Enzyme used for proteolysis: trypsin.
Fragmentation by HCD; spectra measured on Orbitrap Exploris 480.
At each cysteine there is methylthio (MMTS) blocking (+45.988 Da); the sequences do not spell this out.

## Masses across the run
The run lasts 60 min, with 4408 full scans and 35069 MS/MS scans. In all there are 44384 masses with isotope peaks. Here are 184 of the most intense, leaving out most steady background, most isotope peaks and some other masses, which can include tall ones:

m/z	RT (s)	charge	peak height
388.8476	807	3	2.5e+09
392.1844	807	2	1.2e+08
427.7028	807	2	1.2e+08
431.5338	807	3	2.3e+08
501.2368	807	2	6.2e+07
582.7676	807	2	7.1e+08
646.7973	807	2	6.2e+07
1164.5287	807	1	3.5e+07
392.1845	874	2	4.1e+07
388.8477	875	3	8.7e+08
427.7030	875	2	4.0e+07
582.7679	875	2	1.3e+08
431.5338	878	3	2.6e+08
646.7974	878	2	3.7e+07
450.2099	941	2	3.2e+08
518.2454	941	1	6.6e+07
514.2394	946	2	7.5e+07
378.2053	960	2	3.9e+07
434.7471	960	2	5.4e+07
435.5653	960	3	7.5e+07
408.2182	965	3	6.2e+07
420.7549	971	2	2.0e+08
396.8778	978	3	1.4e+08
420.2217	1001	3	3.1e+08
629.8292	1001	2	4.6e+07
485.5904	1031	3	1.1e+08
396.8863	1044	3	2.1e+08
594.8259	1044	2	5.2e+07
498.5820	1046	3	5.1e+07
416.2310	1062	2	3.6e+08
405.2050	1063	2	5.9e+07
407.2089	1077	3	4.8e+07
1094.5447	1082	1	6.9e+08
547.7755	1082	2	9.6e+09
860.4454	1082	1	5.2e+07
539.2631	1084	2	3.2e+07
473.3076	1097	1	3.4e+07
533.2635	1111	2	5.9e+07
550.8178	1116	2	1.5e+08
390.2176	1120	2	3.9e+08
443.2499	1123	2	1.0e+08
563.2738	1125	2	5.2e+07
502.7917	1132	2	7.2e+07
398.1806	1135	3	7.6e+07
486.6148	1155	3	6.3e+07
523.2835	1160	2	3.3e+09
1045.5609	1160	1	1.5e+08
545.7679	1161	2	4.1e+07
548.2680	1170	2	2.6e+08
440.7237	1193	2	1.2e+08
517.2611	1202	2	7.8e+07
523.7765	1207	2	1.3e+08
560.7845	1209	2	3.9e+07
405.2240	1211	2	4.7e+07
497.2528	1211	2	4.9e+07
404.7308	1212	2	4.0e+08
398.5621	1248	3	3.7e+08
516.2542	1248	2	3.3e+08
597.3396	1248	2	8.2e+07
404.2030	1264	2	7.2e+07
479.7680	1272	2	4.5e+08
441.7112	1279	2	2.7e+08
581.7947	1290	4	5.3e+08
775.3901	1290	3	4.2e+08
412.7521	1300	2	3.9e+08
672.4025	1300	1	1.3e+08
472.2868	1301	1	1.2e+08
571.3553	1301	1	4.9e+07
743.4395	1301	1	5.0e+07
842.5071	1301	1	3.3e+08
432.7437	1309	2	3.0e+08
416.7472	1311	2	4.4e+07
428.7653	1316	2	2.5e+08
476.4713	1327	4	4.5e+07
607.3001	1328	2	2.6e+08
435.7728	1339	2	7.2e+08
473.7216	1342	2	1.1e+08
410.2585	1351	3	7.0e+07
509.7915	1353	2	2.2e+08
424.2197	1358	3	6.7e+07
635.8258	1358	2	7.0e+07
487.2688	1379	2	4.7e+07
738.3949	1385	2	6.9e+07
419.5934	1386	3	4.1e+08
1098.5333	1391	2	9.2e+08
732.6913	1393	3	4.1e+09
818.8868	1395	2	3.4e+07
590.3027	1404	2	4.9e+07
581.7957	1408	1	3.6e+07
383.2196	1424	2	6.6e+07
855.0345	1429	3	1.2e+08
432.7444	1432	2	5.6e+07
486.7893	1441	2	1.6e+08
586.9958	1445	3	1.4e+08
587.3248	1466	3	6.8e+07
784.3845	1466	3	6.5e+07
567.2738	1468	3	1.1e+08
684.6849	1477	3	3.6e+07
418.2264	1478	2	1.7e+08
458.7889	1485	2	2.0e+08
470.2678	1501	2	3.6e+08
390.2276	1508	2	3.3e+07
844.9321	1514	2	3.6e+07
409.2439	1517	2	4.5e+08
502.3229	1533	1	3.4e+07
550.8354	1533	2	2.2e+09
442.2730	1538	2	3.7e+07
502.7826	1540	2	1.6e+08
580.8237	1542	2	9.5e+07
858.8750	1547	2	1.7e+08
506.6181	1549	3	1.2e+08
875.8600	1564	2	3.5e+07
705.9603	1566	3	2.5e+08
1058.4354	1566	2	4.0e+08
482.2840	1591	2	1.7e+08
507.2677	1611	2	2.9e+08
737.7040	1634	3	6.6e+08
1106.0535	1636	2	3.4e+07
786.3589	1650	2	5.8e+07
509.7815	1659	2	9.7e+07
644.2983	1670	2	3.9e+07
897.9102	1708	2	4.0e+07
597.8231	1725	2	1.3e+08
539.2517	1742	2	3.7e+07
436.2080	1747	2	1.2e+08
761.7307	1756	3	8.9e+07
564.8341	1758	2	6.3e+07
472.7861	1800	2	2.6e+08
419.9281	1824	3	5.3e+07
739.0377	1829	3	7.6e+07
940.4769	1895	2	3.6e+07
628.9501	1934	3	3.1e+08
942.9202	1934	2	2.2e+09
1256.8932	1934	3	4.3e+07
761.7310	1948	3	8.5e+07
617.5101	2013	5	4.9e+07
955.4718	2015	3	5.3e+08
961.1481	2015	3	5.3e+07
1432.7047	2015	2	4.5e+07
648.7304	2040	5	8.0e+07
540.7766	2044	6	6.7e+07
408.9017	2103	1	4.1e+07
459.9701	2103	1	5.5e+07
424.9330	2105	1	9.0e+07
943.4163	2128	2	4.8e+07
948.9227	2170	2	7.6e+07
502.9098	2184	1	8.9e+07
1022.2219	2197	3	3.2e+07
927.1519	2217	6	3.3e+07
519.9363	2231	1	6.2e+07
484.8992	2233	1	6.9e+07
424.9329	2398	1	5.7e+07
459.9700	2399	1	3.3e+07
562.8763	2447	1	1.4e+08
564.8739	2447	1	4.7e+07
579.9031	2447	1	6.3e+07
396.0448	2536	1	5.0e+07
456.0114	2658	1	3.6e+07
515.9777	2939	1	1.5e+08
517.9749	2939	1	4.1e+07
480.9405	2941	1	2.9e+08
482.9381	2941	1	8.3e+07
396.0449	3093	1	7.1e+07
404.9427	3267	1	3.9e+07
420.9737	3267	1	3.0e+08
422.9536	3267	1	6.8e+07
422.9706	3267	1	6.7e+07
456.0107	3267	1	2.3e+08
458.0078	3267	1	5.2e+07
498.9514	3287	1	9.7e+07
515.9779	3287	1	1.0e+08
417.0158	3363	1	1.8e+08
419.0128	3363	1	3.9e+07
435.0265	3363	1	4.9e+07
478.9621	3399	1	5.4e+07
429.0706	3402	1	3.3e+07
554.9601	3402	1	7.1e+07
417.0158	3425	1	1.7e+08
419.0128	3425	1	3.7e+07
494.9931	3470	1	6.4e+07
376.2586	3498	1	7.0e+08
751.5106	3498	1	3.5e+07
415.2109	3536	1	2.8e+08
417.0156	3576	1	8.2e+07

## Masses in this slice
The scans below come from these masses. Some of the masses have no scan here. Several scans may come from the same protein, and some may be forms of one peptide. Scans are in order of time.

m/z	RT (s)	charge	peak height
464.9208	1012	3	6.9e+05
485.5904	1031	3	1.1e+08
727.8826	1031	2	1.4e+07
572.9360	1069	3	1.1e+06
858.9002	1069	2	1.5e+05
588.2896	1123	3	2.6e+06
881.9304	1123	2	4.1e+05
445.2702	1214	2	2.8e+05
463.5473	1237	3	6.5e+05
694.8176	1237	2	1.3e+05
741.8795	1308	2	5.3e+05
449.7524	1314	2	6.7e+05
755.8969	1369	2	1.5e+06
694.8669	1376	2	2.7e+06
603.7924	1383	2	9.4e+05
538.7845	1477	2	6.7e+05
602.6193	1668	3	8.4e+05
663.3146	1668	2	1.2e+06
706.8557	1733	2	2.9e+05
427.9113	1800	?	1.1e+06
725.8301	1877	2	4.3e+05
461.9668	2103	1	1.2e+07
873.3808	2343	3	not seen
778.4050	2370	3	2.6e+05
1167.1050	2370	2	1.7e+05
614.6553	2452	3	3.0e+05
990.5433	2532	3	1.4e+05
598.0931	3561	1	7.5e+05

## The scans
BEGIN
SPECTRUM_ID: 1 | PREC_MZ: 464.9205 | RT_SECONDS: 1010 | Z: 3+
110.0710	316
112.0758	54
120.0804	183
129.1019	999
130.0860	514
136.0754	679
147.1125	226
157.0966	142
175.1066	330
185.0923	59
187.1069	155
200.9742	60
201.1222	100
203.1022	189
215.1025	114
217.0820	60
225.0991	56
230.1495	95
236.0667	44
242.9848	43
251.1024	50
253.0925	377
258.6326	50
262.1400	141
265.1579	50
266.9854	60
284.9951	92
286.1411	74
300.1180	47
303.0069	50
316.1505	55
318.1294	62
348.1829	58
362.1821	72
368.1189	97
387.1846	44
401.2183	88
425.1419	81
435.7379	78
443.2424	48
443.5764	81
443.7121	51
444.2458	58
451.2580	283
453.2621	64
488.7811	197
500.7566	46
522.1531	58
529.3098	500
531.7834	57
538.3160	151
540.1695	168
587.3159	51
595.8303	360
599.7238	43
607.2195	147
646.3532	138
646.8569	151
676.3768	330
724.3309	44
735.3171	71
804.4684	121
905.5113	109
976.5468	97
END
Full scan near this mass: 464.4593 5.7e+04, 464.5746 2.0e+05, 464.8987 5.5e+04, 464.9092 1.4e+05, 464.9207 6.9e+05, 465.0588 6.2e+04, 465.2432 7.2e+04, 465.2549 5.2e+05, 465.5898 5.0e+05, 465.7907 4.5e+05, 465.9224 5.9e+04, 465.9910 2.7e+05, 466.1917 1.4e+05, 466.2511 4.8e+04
Top hit: none found

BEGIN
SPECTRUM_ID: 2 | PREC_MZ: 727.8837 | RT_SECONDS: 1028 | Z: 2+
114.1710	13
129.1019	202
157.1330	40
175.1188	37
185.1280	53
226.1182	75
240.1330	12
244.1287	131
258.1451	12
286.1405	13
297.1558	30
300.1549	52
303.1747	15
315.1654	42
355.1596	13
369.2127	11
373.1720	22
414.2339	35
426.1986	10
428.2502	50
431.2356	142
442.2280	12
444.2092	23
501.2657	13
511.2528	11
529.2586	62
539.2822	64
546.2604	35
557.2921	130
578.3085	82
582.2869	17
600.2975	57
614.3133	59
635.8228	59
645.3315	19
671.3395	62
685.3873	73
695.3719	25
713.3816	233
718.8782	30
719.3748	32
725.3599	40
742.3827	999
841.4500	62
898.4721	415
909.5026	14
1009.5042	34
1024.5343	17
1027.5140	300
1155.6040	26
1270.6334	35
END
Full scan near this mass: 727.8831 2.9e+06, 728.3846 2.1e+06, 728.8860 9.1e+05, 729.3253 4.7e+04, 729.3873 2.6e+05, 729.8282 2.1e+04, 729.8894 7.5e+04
Top hit: IADKEGVPVDQQR (99%)
Marked peaks: 175.1188 [y1]; 303.1747 [y2]; 431.2356 [y3]; 546.2604 [y4]; 645.3315 [y5]; 742.3827 [y6]; 841.4500 [y7]; 898.4721 [y8]; 1027.5140 [y9]; 1155.6040 [y10]; 578.3085 [y10++]; 1270.6334 [y11]; 635.8228 [y11++]; 671.3395 [y12++]; 185.1280 [b2]; 300.1549 [b3]; 428.2502 [b4]; 557.2921 [b5]; 614.3133 [b6]; 713.3816 [b7]; 909.5026 [b9]; 1024.5343 [b10]; 725.3599 [y6-NH3]; 1009.5042 [y9-H2O]; 539.2822 [b5-H2O]; 695.3719 [b7-H2O]; 157.1330 [a2]; 685.3873 [a7]; 718.8782 [precursor-H2O++]; 719.3748 [precursor-NH3++]; 240.1330 [int. KE-H2O]; 244.1287 [int. DK]; 258.1451 [int. KE]; 286.1405 [int. EGV]; 315.1654 [int. ADK]; 355.1596 [int. DKE-H2O]; 373.1720 [int. DKE]; 414.2339 [int. KEGV]; 444.2092 [int. ADKE]

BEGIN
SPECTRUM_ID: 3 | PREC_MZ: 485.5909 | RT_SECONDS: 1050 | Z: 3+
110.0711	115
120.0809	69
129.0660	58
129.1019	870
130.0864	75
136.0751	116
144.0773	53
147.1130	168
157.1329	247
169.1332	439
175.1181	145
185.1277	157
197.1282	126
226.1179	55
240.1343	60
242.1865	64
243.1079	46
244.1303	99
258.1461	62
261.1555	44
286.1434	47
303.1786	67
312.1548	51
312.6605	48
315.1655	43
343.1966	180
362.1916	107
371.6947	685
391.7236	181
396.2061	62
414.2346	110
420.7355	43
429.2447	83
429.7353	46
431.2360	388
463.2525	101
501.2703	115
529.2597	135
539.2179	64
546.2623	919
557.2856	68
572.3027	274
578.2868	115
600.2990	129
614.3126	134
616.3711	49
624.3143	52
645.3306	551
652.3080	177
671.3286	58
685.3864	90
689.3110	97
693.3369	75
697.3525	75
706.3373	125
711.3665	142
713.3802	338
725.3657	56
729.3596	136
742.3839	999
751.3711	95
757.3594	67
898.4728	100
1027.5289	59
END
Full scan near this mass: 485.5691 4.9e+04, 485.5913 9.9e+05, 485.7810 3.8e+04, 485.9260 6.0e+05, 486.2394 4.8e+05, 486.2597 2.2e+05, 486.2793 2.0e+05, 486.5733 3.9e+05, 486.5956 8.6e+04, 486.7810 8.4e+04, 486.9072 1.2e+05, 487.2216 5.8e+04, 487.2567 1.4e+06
The same neutral mass as scan 2, at another charge and at about the same time. The peaks in common include that scan's b7, y1, y2, y3, y4, y5, y6 and y8.
Top hit: IADKEGVPVDQQR (99%)
Marked peaks: 175.1181 [y1]; 303.1786 [y2]; 431.2360 [y3]; 546.2623 [y4]; 645.3306 [y5]; 742.3839 [y6]; 371.6947 [y6++]; 898.4728 [y8]; 185.1277 [b2]; 557.2856 [b5]; 614.3126 [b6]; 713.3802 [b7]; 157.1329 [a2]; 685.3864 [a7]; 169.1332 [int. VP-CO]; 197.1282 [int. VP]; 240.1343 [int. KE-H2O]; 244.1303 [int. DK]; 258.1461 [int. KE]; 312.1548 [int. PVD]; 315.1655 [int. ADK]; 414.2346 [int. KEGV]

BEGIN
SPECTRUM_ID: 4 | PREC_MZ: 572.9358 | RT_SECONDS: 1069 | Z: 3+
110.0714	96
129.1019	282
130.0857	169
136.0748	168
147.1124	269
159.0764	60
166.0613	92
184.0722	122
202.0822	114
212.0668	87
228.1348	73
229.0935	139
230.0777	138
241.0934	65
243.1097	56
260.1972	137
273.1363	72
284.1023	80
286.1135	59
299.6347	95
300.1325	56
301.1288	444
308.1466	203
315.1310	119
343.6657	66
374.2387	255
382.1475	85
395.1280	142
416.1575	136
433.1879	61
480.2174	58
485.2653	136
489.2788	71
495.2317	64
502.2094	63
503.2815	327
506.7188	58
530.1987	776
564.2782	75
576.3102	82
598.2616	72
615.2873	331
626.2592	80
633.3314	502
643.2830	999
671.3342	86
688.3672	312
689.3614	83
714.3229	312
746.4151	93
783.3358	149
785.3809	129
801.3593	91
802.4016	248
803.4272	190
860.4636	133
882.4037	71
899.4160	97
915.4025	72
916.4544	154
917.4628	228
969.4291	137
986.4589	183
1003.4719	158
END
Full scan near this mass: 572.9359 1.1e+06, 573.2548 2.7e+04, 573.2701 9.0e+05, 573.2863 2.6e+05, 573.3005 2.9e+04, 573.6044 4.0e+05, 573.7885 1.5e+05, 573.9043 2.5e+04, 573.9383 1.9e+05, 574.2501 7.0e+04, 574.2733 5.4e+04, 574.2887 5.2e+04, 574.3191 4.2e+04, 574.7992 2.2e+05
Top hit: YHDNIASNNNAENLK (99%)
Marked peaks: 147.1124 [y1]; 260.1972 [y2]; 374.2387 [y3]; 503.2815 [y4]; 688.3672 [y6]; 802.4016 [y7]; 916.4544 [y8]; 1003.4719 [y9]; 301.1288 [b2]; 416.1575 [b3]; 530.1987 [b4]; 643.2830 [b5]; 714.3229 [b6]; 801.3593 [b7]; 915.4025 [b8]; 129.1019 [y1-H2O]; 130.0857 [y1-NH3]; 485.2653 [y4-H2O]; 671.3342 [y6-NH3]; 785.3809 [y7-NH3]; 899.4160 [y8-NH3]; 986.4589 [y9-NH3]; 626.2592 [b5-NH3]; 783.3358 [b7-H2O]; 506.7188 [b9-NH3++]; 273.1363 [a2]; 615.2873 [a5]; 159.0764 [int. AS]; 184.0722 [int. SN-H2O]; 202.0822 [int. SN]; 228.1348 [int. NI]; 229.0935 [int. NN]; 230.0777 [int. DN]; 300.1325 [int. NNA]; 315.1310 [int. NAE]; 480.2174 [int. HDNI]; 110.0714 [H immonium]; 136.0748 [Y immonium]

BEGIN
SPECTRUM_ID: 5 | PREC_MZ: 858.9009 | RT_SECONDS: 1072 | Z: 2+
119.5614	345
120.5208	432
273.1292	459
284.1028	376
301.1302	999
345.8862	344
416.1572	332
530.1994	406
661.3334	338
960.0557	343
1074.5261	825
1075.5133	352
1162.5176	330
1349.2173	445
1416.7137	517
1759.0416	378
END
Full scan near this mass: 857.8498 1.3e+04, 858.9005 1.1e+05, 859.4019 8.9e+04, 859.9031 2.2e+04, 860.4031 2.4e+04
Same neutral mass as scan 4, at another charge and at about the same time. The peaks in common include that scan's b2, b3 and b4.
Top hit: YHDNIASNNNAENLK (90%)
Marked peaks: 1074.5261 [y10]; 301.1302 [b2]; 416.1572 [b3]; 530.1994 [b4]; 273.1292 [a2]

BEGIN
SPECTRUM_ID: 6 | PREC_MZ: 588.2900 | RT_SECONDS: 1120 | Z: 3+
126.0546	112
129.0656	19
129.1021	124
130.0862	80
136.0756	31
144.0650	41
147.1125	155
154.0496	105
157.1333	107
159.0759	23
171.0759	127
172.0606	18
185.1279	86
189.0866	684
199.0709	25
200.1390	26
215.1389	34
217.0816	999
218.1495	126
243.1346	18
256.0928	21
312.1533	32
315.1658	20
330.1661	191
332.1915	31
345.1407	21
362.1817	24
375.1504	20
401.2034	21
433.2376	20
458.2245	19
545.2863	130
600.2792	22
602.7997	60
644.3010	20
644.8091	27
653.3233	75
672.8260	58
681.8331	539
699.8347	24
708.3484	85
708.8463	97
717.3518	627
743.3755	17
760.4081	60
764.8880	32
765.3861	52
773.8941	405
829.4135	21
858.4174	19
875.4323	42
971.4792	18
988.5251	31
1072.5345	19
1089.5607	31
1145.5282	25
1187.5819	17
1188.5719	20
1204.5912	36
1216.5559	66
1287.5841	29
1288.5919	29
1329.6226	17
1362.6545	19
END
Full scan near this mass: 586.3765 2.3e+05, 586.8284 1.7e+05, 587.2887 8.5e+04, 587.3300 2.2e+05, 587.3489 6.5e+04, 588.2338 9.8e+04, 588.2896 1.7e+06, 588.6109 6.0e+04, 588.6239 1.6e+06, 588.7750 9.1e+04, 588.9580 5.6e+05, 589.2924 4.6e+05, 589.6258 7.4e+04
Top hit: SELAGTDTLDRGNTNAK (99%)
Marked peaks: 147.1125 [y1]; 218.1495 [y2]; 332.1915 [y3]; 433.2376 [y4]; 760.4081 [y7]; 875.4323 [y8]; 988.5251 [y9]; 1089.5607 [y10]; 545.2863 [y10++]; 1204.5912 [y11]; 602.7997 [y11++]; 653.3233 [y12++]; 1362.6545 [y13]; 681.8331 [y13++]; 717.3518 [y14++]; 773.8941 [y15++]; 217.0816 [b2]; 330.1661 [b3]; 401.2034 [b4]; 458.2245 [b5]; 129.1021 [y1-H2O]; 130.0862 [y1-NH3]; 200.1390 [y2-H2O]; 315.1658 [y3-NH3]; 743.3755 [y7-NH3]; 1072.5345 [y10-NH3]; 644.8091 [y12-NH3++]; 672.8260 [y13-H2O++]; 708.3484 [y14-H2O++]; 764.8880 [y15-H2O++]; 765.3861 [y15-NH3++]; 829.4135 [y16-H2O++]; 199.0709 [b2-H2O]; 312.1533 [b3-H2O]; 600.2792 [b12-NH3++]; 189.0866 [a2]; 129.0656 [int. AG]; 157.1333 [int. LA-CO]; 159.0759 [int. GT]; 185.1279 [int. LA]; 215.1389 [int. TL]; 243.1346 [int. EL]; 345.1407 [int. AGTD]; 375.1504 [int. GTDT]; 708.8463 [y14-H2O++ isotope]

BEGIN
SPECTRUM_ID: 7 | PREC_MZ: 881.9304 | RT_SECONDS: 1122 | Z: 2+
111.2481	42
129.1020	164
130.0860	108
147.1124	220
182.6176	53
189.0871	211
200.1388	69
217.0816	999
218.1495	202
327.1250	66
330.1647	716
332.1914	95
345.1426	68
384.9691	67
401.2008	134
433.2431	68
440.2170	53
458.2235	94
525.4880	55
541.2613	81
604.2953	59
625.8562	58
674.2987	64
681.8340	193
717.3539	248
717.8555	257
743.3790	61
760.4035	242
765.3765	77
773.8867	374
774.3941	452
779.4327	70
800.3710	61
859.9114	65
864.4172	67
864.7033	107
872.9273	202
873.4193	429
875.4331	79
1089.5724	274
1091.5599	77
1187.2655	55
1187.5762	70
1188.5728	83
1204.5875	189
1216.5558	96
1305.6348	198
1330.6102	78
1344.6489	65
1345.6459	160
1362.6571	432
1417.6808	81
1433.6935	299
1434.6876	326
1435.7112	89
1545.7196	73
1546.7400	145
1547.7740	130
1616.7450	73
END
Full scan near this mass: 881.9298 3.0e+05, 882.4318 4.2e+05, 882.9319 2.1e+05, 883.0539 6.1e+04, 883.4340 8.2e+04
The same neutral mass as scan 6, at another charge and at about the same time. Recurring here: scan 6's y7, y8, y10, y11, y13, y13++, y14++ and y15++.
Top hit: SELAGTDTLDRGNTNAK (99%)
Marked peaks: 147.1124 [y1]; 218.1495 [y2]; 332.1914 [y3]; 433.2431 [y4]; 604.2953 [y6]; 760.4035 [y7]; 875.4331 [y8]; 1089.5724 [y10]; 1204.5875 [y11]; 1305.6348 [y12]; 1362.6571 [y13]; 681.8340 [y13++]; 1433.6935 [y14]; 717.3539 [y14++]; 773.8867 [y15++]; 217.0816 [b2]; 330.1647 [b3]; 401.2008 [b4]; 458.2235 [b5]; 674.2987 [b7]; 1330.6102 [b13]; 1545.7196 [b15]; 1616.7450 [b16]; 129.1020 [y1-H2O]; 130.0860 [y1-NH3]; 200.1388 [y2-H2O]; 743.3790 [y7-NH3]; 1344.6489 [y13-H2O]; 765.3765 [y15-NH3++]; 440.2170 [b5-H2O]; 541.2613 [b6-H2O]; 800.3710 [b16-NH3++]; 189.0871 [a2]; 872.9273 [precursor-H2O++]; 873.4193 [precursor-NH3++]; 717.8555 [y14++ isotope]; 774.3941 [y15++ isotope]; 1434.6876 [y14 isotope]

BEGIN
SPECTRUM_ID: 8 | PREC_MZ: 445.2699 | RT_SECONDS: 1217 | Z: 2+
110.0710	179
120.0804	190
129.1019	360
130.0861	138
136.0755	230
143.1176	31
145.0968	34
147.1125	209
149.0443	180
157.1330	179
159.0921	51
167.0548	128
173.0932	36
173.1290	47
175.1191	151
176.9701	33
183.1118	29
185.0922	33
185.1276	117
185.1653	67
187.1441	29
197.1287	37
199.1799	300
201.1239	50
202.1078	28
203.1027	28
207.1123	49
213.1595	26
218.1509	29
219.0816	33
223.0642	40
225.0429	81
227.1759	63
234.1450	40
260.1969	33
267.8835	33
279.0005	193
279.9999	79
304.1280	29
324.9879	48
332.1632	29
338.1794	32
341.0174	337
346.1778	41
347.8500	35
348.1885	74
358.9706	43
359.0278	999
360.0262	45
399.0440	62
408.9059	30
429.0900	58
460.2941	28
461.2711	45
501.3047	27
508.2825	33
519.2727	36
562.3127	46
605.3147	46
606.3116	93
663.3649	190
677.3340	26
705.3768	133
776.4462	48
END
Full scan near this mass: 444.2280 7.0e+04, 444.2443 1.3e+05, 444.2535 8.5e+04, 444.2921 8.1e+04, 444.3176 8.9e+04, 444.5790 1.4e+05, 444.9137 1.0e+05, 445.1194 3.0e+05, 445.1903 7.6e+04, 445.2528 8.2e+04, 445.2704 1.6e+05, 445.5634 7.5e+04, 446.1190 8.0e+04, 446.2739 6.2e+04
Top hit: LLTTINSK (99%)
Marked peaks: 147.1125 [y1]; 234.1450 [y2]; 348.1885 [y3]; 461.2711 [y4]; 562.3127 [y5]; 663.3649 [y6]; 776.4462 [y7]; 227.1759 [b2]; 129.1019 [y1-H2O]; 130.0861 [y1-NH3]; 199.1799 [a2]

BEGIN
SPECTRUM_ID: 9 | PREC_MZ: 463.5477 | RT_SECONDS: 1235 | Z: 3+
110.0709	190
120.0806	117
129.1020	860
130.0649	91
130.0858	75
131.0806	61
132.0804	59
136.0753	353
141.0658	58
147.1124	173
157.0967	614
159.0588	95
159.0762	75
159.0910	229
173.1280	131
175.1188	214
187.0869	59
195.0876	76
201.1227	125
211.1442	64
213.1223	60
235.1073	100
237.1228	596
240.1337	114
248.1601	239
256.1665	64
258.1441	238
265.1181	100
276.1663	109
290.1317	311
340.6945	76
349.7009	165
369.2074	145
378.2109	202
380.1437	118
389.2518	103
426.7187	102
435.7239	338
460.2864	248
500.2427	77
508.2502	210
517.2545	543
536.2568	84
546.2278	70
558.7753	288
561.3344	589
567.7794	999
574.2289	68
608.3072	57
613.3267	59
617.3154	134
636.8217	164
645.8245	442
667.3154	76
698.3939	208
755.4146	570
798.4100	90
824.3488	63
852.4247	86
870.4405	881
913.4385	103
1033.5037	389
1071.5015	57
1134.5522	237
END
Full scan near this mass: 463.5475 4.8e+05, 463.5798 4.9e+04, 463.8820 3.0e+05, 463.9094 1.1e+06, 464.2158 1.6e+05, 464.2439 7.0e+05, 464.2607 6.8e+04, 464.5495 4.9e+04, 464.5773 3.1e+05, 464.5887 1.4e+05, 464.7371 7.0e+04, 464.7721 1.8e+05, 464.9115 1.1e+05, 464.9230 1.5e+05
Top hit: MWGTDGQLHDTK (90%)
Marked peaks: 147.1124 [y1]; 248.1601 [y2]; 500.2427 [y4]; 613.3267 [y5]; 798.4100 [y7]; 913.4385 [y8]; 1071.5015 [y10]; 536.2568 [y10++]; 129.1020 [y1-H2O]; 130.0858 [y1-NH3]; 290.1317 [a2]; 110.0709 [H immonium]; 159.0910 [W immonium]

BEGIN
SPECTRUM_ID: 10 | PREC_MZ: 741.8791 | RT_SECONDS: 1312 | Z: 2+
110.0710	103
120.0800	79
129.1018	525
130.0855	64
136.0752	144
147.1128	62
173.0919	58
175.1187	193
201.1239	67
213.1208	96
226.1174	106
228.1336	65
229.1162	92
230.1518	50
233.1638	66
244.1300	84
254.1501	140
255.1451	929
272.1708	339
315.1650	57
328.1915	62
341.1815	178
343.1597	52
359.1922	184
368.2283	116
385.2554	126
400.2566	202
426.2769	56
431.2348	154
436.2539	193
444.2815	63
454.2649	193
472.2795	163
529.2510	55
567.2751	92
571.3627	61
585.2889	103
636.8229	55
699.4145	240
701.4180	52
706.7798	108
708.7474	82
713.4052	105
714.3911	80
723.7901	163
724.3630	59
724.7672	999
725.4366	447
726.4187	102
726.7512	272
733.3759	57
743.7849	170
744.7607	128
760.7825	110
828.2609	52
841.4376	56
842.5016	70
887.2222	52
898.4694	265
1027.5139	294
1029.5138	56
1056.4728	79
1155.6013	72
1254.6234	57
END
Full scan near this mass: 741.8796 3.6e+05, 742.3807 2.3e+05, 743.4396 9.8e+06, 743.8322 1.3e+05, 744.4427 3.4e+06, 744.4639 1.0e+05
Top hit: (+27.99)-IADKEGVPVDQQR (35%); alternatively other (65%)
Marked peaks: 175.1187 [y1]; 431.2348 [y3]; 841.4376 [y7]; 898.4694 [y8]; 1027.5139 [y9]; 1155.6013 [y10]; 213.1208 [b2]; 585.2889 [b5]; 567.2751 [b5-H2O]; 724.3630 [b7-NH3]; 733.3759 [precursor-NH3++]

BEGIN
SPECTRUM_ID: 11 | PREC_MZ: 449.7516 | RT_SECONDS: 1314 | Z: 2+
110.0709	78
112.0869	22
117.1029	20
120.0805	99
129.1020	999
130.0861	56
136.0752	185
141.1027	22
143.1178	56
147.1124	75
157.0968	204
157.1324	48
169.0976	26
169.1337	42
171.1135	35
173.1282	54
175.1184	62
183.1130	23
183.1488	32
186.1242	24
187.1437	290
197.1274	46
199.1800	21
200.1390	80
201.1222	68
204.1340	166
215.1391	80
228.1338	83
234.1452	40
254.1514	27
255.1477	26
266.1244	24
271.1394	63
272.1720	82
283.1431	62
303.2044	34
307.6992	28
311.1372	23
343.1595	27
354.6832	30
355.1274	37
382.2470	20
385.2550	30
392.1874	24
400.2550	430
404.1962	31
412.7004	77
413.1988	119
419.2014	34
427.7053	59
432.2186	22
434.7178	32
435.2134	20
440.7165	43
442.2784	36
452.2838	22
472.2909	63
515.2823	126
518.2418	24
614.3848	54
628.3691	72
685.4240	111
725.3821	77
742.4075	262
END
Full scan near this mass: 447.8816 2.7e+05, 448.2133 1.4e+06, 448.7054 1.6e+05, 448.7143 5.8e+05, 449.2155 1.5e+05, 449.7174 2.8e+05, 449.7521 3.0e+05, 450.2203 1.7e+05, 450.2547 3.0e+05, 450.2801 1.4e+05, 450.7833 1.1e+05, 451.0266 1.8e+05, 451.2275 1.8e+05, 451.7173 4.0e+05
Top hit: GVNLDPVGK (99%)
Marked peaks: 147.1124 [y1]; 204.1340 [y2]; 303.2044 [y3]; 400.2550 [y4]; 515.2823 [y5]; 628.3691 [y6]; 742.4075 [y7]; 157.0968 [b2]; 271.1394 [b3]; 130.0861 [y1-NH3]; 186.1242 [y2-H2O]; 382.2470 [y4-H2O]; 725.3821 [y7-NH3]; 129.1020 [a2]; 169.1337 [int. PV-CO]; 197.1274 [int. PV]; 200.1390 [int. NL-CO]; 228.1338 [int. NL]; 254.1514 [int. PVG]; 343.1595 [int. NLD]

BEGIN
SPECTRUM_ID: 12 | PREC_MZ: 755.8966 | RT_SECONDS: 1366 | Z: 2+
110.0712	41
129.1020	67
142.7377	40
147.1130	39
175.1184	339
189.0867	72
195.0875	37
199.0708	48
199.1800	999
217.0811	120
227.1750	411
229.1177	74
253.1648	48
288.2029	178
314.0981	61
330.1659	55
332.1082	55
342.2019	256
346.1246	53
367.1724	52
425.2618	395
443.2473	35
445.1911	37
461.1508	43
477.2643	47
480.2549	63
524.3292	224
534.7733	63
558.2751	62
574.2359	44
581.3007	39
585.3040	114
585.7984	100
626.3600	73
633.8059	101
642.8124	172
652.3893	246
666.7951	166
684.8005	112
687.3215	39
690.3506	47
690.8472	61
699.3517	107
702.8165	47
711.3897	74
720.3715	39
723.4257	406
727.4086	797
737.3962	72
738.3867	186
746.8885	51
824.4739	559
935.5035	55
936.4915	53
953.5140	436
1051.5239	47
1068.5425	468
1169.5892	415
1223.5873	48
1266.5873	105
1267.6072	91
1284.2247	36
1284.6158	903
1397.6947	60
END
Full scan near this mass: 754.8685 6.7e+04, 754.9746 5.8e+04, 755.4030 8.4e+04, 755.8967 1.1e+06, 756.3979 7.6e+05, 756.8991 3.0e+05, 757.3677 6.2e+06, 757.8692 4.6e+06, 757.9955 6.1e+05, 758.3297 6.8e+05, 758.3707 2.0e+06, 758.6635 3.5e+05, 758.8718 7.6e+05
Top hit: none found

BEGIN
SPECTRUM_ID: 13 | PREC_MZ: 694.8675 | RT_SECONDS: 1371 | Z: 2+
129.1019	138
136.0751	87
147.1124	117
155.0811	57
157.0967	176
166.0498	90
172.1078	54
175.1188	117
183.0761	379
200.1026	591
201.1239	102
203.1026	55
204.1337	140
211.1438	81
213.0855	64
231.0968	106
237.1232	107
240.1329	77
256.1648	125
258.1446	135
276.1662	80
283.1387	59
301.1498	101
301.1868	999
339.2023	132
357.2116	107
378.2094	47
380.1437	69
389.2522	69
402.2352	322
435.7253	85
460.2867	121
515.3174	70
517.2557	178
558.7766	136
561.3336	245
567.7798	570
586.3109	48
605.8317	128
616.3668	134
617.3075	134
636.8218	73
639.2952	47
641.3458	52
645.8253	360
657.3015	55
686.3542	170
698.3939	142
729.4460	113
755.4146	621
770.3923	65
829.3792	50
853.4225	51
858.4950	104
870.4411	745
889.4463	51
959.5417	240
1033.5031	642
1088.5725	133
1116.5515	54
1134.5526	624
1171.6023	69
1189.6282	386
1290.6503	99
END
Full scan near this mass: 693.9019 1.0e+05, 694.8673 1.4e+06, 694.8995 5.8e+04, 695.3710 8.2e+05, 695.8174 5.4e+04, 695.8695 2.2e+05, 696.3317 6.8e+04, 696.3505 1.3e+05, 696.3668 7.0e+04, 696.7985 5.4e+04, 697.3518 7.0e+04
Top hit: AQTETELTLTPGK (99%)
Marked peaks: 147.1124 [y1]; 204.1337 [y2]; 301.1868 [y3]; 402.2352 [y4]; 515.3174 [y5]; 616.3668 [y6]; 729.4460 [y7]; 858.4950 [y8]; 959.5417 [y9]; 1088.5725 [y10]; 1189.6282 [y11]; 200.1026 [b2]; 301.1498 [b3]; 129.1019 [y1-H2O]; 586.3109 [y11-H2O++]; 183.0761 [b2-NH3]; 283.1387 [b3-H2O]; 172.1078 [a2]; 686.3542 [precursor-NH3++]

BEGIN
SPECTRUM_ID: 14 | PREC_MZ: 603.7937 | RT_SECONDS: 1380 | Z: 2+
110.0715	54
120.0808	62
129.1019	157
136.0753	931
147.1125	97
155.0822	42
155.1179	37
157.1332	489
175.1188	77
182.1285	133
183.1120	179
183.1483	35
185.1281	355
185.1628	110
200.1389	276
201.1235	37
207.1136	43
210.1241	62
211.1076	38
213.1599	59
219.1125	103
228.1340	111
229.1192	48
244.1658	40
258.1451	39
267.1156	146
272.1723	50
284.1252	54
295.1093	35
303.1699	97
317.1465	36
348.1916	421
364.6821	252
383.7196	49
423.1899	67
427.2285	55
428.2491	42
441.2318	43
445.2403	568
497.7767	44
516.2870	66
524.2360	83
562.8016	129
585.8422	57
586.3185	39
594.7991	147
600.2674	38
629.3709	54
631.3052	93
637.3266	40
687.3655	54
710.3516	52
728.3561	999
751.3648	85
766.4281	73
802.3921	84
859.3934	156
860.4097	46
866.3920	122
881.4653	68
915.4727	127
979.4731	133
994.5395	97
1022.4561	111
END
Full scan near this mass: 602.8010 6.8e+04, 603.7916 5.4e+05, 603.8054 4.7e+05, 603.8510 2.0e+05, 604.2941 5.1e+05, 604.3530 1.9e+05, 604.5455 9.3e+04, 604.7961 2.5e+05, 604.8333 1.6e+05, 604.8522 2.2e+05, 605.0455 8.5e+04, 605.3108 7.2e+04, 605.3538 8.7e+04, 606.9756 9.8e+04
Top hit: AIYMPGEPGSGK (99%)
Marked peaks: 147.1125 [y1]; 445.2403 [y5]; 631.3052 [y7]; 728.3561 [y8]; 364.6821 [y8++]; 1022.4561 [y10]; 185.1281 [b2]; 348.1916 [b3]; 859.3934 [b8]; 129.1019 [y1-H2O]; 427.2285 [y5-H2O]; 710.3516 [y8-H2O]; 157.1332 [a2]; 155.0822 [int. PG]; 267.1156 [int. YM-CO]; 284.1252 [int. PGE]; 295.1093 [int. YM]; 136.0753 [Y immonium]
Further peaks fit a co-eluting peptide: QVLDNLTM(+15.99)EK [z=2] - 228.1340 [b2]; 423.1899 [y3]; 524.2360 [y4]; 751.3648 [y6]; 866.3920 [y7]; 979.4731 [y8]

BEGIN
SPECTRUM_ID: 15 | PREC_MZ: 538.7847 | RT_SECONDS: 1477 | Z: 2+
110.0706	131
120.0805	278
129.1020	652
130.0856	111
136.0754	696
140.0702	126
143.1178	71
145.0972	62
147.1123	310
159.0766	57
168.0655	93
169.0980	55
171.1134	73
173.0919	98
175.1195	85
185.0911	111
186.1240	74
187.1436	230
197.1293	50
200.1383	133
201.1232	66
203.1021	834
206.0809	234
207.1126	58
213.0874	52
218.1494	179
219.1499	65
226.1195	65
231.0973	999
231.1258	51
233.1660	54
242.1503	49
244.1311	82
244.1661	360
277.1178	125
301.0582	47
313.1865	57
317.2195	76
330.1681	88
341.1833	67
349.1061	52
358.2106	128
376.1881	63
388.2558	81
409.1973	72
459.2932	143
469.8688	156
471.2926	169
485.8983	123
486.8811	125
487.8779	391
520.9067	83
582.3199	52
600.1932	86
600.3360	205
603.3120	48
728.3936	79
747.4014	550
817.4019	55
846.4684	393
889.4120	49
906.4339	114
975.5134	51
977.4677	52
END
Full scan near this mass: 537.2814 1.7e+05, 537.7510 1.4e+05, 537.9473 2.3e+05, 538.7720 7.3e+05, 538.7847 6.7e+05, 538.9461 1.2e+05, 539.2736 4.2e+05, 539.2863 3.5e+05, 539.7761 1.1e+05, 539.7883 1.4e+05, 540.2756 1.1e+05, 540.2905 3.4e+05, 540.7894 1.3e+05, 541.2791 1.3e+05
Top hit: TEVFELNPK (99%)
Marked peaks: 147.1123 [y1]; 244.1661 [y2]; 358.2106 [y3]; 471.2926 [y4]; 600.3360 [y5]; 747.4014 [y6]; 846.4684 [y7]; 975.5134 [y8]; 231.0973 [b2]; 330.1681 [b3]; 129.1020 [y1-H2O]; 130.0856 [y1-NH3]; 341.1833 [y3-NH3]; 582.3199 [y5-H2O]; 213.0874 [b2-H2O]; 203.1021 [a2]; 277.1178 [int. FE]; 376.1881 [int. EVF]; 120.0805 [F immonium]

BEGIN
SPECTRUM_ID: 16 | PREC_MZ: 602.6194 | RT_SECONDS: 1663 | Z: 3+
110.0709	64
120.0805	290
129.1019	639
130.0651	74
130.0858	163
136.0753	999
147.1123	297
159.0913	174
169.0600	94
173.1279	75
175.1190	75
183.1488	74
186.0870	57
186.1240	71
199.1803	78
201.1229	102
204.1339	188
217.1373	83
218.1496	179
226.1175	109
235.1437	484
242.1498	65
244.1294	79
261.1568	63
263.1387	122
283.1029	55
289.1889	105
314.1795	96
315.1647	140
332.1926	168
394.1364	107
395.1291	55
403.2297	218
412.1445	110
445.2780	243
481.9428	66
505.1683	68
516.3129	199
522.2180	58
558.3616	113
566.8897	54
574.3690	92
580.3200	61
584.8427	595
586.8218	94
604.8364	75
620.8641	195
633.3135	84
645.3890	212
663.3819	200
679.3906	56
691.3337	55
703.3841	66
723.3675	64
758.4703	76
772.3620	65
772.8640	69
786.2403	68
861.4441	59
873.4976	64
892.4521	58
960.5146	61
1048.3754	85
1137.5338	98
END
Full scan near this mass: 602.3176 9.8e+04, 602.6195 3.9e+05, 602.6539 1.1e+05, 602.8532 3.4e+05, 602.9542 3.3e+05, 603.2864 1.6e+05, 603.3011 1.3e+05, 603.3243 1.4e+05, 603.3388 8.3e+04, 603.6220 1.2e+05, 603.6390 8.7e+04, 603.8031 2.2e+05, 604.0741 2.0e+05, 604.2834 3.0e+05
Top hit: VYYDKDCDLSIIQGK (99%)
Marked peaks: 147.1123 [y1]; 204.1339 [y2]; 332.1926 [y3]; 445.2780 [y4]; 558.3616 [y5]; 645.3890 [y6]; 758.4703 [y7]; 873.4976 [y8]; 1137.5338 [y10]; 633.3135 [y11++]; 772.3620 [y13++]; 263.1387 [b2]; 1048.3754 [b8]; 129.1019 [y1-H2O]; 130.0858 [y1-NH3]; 186.1240 [y2-H2O]; 314.1795 [y3-H2O]; 315.1647 [y3-NH3]; 235.1437 [a2]; 522.2180 [int. YDKD]; 136.0753 [Y immonium]; 772.8640 [y13++ isotope]

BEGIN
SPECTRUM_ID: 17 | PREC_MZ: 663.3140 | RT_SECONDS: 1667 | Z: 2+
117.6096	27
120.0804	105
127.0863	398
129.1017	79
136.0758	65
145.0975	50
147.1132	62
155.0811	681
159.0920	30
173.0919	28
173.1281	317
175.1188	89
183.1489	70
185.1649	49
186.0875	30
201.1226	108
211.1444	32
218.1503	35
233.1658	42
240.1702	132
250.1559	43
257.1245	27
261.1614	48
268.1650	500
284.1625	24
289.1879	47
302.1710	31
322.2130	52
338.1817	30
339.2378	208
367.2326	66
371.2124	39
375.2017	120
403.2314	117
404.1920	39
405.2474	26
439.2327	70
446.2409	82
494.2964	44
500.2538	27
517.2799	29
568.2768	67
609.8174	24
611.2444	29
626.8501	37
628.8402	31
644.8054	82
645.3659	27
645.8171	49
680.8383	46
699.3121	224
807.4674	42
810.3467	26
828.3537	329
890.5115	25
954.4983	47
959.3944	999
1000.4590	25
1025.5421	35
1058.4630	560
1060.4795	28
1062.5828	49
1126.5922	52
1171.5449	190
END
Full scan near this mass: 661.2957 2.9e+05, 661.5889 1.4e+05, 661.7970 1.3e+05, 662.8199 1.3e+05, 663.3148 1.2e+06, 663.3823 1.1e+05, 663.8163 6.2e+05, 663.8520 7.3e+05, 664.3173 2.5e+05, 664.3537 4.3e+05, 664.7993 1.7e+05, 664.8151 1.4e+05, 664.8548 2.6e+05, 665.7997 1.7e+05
Top hit: GPLVMEMETYR (99%)
Marked peaks: 175.1188 [y1]; 338.1817 [y2]; 439.2327 [y3]; 568.2768 [y4]; 699.3121 [y5]; 828.3537 [y6]; 959.3944 [y7]; 1058.4630 [y8]; 1171.5449 [y9]; 155.0811 [b2]; 268.1650 [b3]; 367.2326 [b4]; 810.3467 [y6-H2O]; 250.1559 [b3-H2O]; 127.0863 [a2]; 240.1702 [a3]; 339.2378 [a4]; 183.1489 [int. PL-CO]; 211.1444 [int. PL]; 136.0758 [Y immonium]

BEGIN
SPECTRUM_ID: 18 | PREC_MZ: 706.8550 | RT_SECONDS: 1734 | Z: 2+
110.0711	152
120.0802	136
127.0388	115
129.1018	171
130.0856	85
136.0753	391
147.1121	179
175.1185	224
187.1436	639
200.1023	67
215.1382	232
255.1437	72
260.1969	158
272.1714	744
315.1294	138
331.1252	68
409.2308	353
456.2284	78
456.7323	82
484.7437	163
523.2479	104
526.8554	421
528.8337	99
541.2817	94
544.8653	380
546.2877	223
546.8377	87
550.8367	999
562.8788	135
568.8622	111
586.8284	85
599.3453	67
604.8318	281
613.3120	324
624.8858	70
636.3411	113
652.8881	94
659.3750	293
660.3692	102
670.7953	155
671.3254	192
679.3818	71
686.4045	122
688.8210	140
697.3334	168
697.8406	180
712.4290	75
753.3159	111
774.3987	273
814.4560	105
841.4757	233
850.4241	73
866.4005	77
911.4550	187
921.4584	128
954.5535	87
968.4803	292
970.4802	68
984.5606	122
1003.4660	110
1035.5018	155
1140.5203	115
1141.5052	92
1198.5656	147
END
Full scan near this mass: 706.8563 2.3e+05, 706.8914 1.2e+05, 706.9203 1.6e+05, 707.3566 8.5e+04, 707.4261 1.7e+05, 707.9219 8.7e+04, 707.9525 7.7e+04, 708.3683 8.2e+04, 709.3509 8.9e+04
Top hit: TLYNADVLNFDK (99%)
Marked peaks: 147.1121 [y1]; 523.2479 [y4]; 850.4241 [y7]; 921.4584 [y8]; 1035.5018 [y9]; 1198.5656 [y10]; 215.1382 [b2]; 129.1018 [y1-H2O]; 130.0856 [y1-NH3]; 187.1436 [a2]; 697.8406 [precursor-H2O++]; 120.0802 [F immonium]; 136.0753 [Y immonium]

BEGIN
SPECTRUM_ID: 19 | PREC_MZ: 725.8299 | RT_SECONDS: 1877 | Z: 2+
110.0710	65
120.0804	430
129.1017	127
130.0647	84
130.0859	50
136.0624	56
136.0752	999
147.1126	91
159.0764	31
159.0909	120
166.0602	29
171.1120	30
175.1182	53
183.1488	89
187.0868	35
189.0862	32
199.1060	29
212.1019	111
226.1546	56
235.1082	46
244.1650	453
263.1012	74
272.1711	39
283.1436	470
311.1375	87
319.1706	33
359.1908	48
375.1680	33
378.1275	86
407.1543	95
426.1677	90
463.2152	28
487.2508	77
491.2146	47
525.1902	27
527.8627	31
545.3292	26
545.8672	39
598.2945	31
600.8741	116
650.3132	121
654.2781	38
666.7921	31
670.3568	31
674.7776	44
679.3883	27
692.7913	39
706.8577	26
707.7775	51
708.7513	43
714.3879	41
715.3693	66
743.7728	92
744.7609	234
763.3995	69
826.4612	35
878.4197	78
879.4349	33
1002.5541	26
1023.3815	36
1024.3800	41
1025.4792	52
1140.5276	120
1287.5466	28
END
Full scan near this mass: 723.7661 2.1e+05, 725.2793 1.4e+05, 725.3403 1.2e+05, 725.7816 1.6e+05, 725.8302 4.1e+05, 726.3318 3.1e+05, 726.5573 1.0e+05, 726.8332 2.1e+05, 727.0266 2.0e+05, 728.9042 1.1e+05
Top hit: YFDFDIYGADPK (99%)
Marked peaks: 147.1126 [y1]; 244.1650 [y2]; 359.1908 [y3]; 487.2508 [y5]; 650.3132 [y6]; 763.3995 [y7]; 878.4197 [y8]; 1025.4792 [y9]; 1140.5276 [y10]; 311.1375 [b2]; 426.1677 [b3]; 129.1017 [y1-H2O]; 130.0859 [y1-NH3]; 226.1546 [y2-H2O]; 283.1436 [a2]; 235.1082 [int. FD-CO]; 263.1012 [int. FD]; 378.1275 [int. DFD]; 407.1543 [int. YGAD]; 491.2146 [int. DFDI]; 120.0804 [F immonium]; 136.0752 [Y immonium]

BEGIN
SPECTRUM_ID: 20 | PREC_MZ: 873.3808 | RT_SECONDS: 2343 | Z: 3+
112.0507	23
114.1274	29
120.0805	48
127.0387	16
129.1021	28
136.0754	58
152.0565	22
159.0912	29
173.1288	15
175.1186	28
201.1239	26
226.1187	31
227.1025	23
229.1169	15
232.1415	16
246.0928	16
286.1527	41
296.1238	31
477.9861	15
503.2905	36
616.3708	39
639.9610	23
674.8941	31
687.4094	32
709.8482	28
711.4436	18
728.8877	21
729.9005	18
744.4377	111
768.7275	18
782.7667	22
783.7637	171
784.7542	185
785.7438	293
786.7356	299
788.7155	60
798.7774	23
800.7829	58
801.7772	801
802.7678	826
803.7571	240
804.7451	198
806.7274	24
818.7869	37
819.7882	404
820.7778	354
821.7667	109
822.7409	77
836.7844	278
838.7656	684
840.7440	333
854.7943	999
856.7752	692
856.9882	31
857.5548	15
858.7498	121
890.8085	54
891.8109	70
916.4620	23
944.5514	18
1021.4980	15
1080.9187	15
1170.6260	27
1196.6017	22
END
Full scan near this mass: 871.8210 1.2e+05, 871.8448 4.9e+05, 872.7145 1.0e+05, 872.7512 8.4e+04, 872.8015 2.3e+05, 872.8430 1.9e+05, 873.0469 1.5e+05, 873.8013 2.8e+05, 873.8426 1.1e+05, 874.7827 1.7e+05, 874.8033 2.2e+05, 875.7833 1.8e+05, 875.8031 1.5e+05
Top hit: VWCFLGDGECDEPESLGAISLAGR selected as M+2 (80%); alternatively other (20%)
Marked peaks: 175.1186 [y1]; 232.1415 [y2]; 503.2905 [y5]; 616.3708 [y6]; 687.4094 [y7]; 744.4377 [y8]; 944.5514 [y10]; 1170.6260 [y12]; 286.1527 [b2]; 120.0805 [F immonium]; 159.0912 [W immonium]

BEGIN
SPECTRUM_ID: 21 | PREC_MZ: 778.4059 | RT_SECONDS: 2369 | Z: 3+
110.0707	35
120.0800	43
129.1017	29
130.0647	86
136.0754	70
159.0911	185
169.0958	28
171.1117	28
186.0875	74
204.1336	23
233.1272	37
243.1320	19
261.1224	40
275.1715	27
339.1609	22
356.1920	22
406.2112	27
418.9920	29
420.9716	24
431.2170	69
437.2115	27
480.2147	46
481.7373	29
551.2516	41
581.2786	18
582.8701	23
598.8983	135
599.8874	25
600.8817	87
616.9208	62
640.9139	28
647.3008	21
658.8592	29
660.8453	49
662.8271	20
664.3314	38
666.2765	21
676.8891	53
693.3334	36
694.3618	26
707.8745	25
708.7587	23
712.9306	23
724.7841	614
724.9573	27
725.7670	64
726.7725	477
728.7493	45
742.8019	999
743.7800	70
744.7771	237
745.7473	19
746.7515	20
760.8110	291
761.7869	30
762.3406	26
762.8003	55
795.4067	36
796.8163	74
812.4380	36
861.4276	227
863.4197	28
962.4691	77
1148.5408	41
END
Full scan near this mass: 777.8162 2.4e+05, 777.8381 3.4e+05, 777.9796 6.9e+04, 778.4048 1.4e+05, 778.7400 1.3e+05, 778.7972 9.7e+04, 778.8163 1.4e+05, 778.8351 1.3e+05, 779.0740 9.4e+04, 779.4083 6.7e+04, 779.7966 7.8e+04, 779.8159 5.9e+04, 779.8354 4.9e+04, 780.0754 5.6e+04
Top hit: ANLGLELTPYLWTPATWMAGK (99%)
Marked peaks: 204.1336 [y2]; 275.1715 [y3]; 406.2112 [y4]; 693.3334 [y6]; 861.4276 [y8]; 431.2170 [y8++]; 962.4691 [y9]; 481.7373 [y9++]; 1148.5408 [y10]; 186.0875 [b2]; 356.1920 [b4]; 812.4380 [b8]; 129.1017 [y1-H2O]; 339.1609 [b4-NH3]; 136.0754 [Y immonium]; 159.0911 [W immonium]

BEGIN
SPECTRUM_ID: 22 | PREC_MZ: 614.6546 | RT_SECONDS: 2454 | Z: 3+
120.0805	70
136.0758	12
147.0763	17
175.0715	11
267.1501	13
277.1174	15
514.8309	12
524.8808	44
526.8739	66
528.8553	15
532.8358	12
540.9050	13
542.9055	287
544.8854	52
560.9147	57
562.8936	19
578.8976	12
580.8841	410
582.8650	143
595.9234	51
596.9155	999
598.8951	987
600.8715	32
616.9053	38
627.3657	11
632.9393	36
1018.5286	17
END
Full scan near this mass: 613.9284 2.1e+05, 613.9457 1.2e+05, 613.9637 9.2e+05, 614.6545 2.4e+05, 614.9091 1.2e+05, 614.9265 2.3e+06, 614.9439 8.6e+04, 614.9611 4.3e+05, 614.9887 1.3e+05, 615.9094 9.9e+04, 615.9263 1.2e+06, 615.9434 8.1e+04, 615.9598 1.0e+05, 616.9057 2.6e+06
Top hit: SSFFELLDYLVLMHK (60%); alternatively other (40%)
Marked peaks: 627.3657 [y5]; 1018.5286 [y8]; 175.0715 [b2]; 267.1501 [y2-NH3]; 147.0763 [a2]; 120.0805 [F immonium]; 136.0758 [Y immonium]

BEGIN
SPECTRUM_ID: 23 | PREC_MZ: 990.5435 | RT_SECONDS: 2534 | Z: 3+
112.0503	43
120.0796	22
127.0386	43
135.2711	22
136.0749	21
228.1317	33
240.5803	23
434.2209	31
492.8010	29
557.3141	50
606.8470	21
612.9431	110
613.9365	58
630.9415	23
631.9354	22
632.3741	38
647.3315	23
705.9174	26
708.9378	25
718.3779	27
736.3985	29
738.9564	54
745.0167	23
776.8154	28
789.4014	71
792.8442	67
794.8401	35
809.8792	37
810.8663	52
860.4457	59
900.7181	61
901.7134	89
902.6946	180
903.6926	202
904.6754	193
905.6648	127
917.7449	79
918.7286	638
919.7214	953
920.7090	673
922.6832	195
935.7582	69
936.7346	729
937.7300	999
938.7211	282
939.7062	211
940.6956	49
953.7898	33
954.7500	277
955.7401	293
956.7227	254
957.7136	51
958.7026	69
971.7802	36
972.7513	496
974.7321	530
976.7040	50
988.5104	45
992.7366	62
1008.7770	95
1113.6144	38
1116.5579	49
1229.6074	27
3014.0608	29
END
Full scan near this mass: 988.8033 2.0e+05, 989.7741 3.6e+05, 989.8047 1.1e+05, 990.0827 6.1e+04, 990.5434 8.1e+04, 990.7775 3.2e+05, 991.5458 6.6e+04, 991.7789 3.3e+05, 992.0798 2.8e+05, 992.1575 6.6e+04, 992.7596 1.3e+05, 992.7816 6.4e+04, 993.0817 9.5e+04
Top hit: VVPPNIPIPALAEVQMALQQAAANVTGEK (90%)
Marked peaks: 434.2209 [y4]; 647.3315 [y6]; 718.3779 [y7]; 789.4014 [y8]; 860.4457 [y9]; 988.5104 [y10]; 1116.5579 [y11]

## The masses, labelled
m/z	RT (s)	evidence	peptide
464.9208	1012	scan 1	unknown
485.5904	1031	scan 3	IADKEGVPVDQQR
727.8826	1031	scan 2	IADKEGVPVDQQR
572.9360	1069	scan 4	YHDNIASNNNAENLK
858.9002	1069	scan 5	YHDNIASNNNAENLK
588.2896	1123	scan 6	SELAGTDTLDRGNTNAK
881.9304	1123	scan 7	SELAGTDTLDRGNTNAK
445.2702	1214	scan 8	LLTTINSK
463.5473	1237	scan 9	MWGTDGQLHDTK
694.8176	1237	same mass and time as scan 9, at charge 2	MWGTDGQLHDTK
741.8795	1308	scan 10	(+27.99)-IADKEGVPVDQQR (only a guess)
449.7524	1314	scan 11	GVNLDPVGK
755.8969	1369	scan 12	unknown
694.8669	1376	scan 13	AQTETELTLTPGK
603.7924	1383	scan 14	AIYMPGEPGSGK
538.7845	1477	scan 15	TEVFELNPK
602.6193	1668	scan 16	VYYDKDCDLSIIQGK
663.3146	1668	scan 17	GPLVMEMETYR
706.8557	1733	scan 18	TLYNADVLNFDK
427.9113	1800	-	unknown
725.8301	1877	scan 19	YFDFDIYGADPK
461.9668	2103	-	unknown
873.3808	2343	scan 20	VWCFLGDGECDEPESLGAISLAGR selected as M+2 (uncertain)
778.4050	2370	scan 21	ANLGLELTPYLWTPATWMAGK
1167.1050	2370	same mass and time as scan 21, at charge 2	ANLGLELTPYLWTPATWMAGK
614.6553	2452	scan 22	SSFFELLDYLVLMHK (uncertain)
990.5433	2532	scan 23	VVPPNIPIPALAEVQMALQQAAANVTGEK
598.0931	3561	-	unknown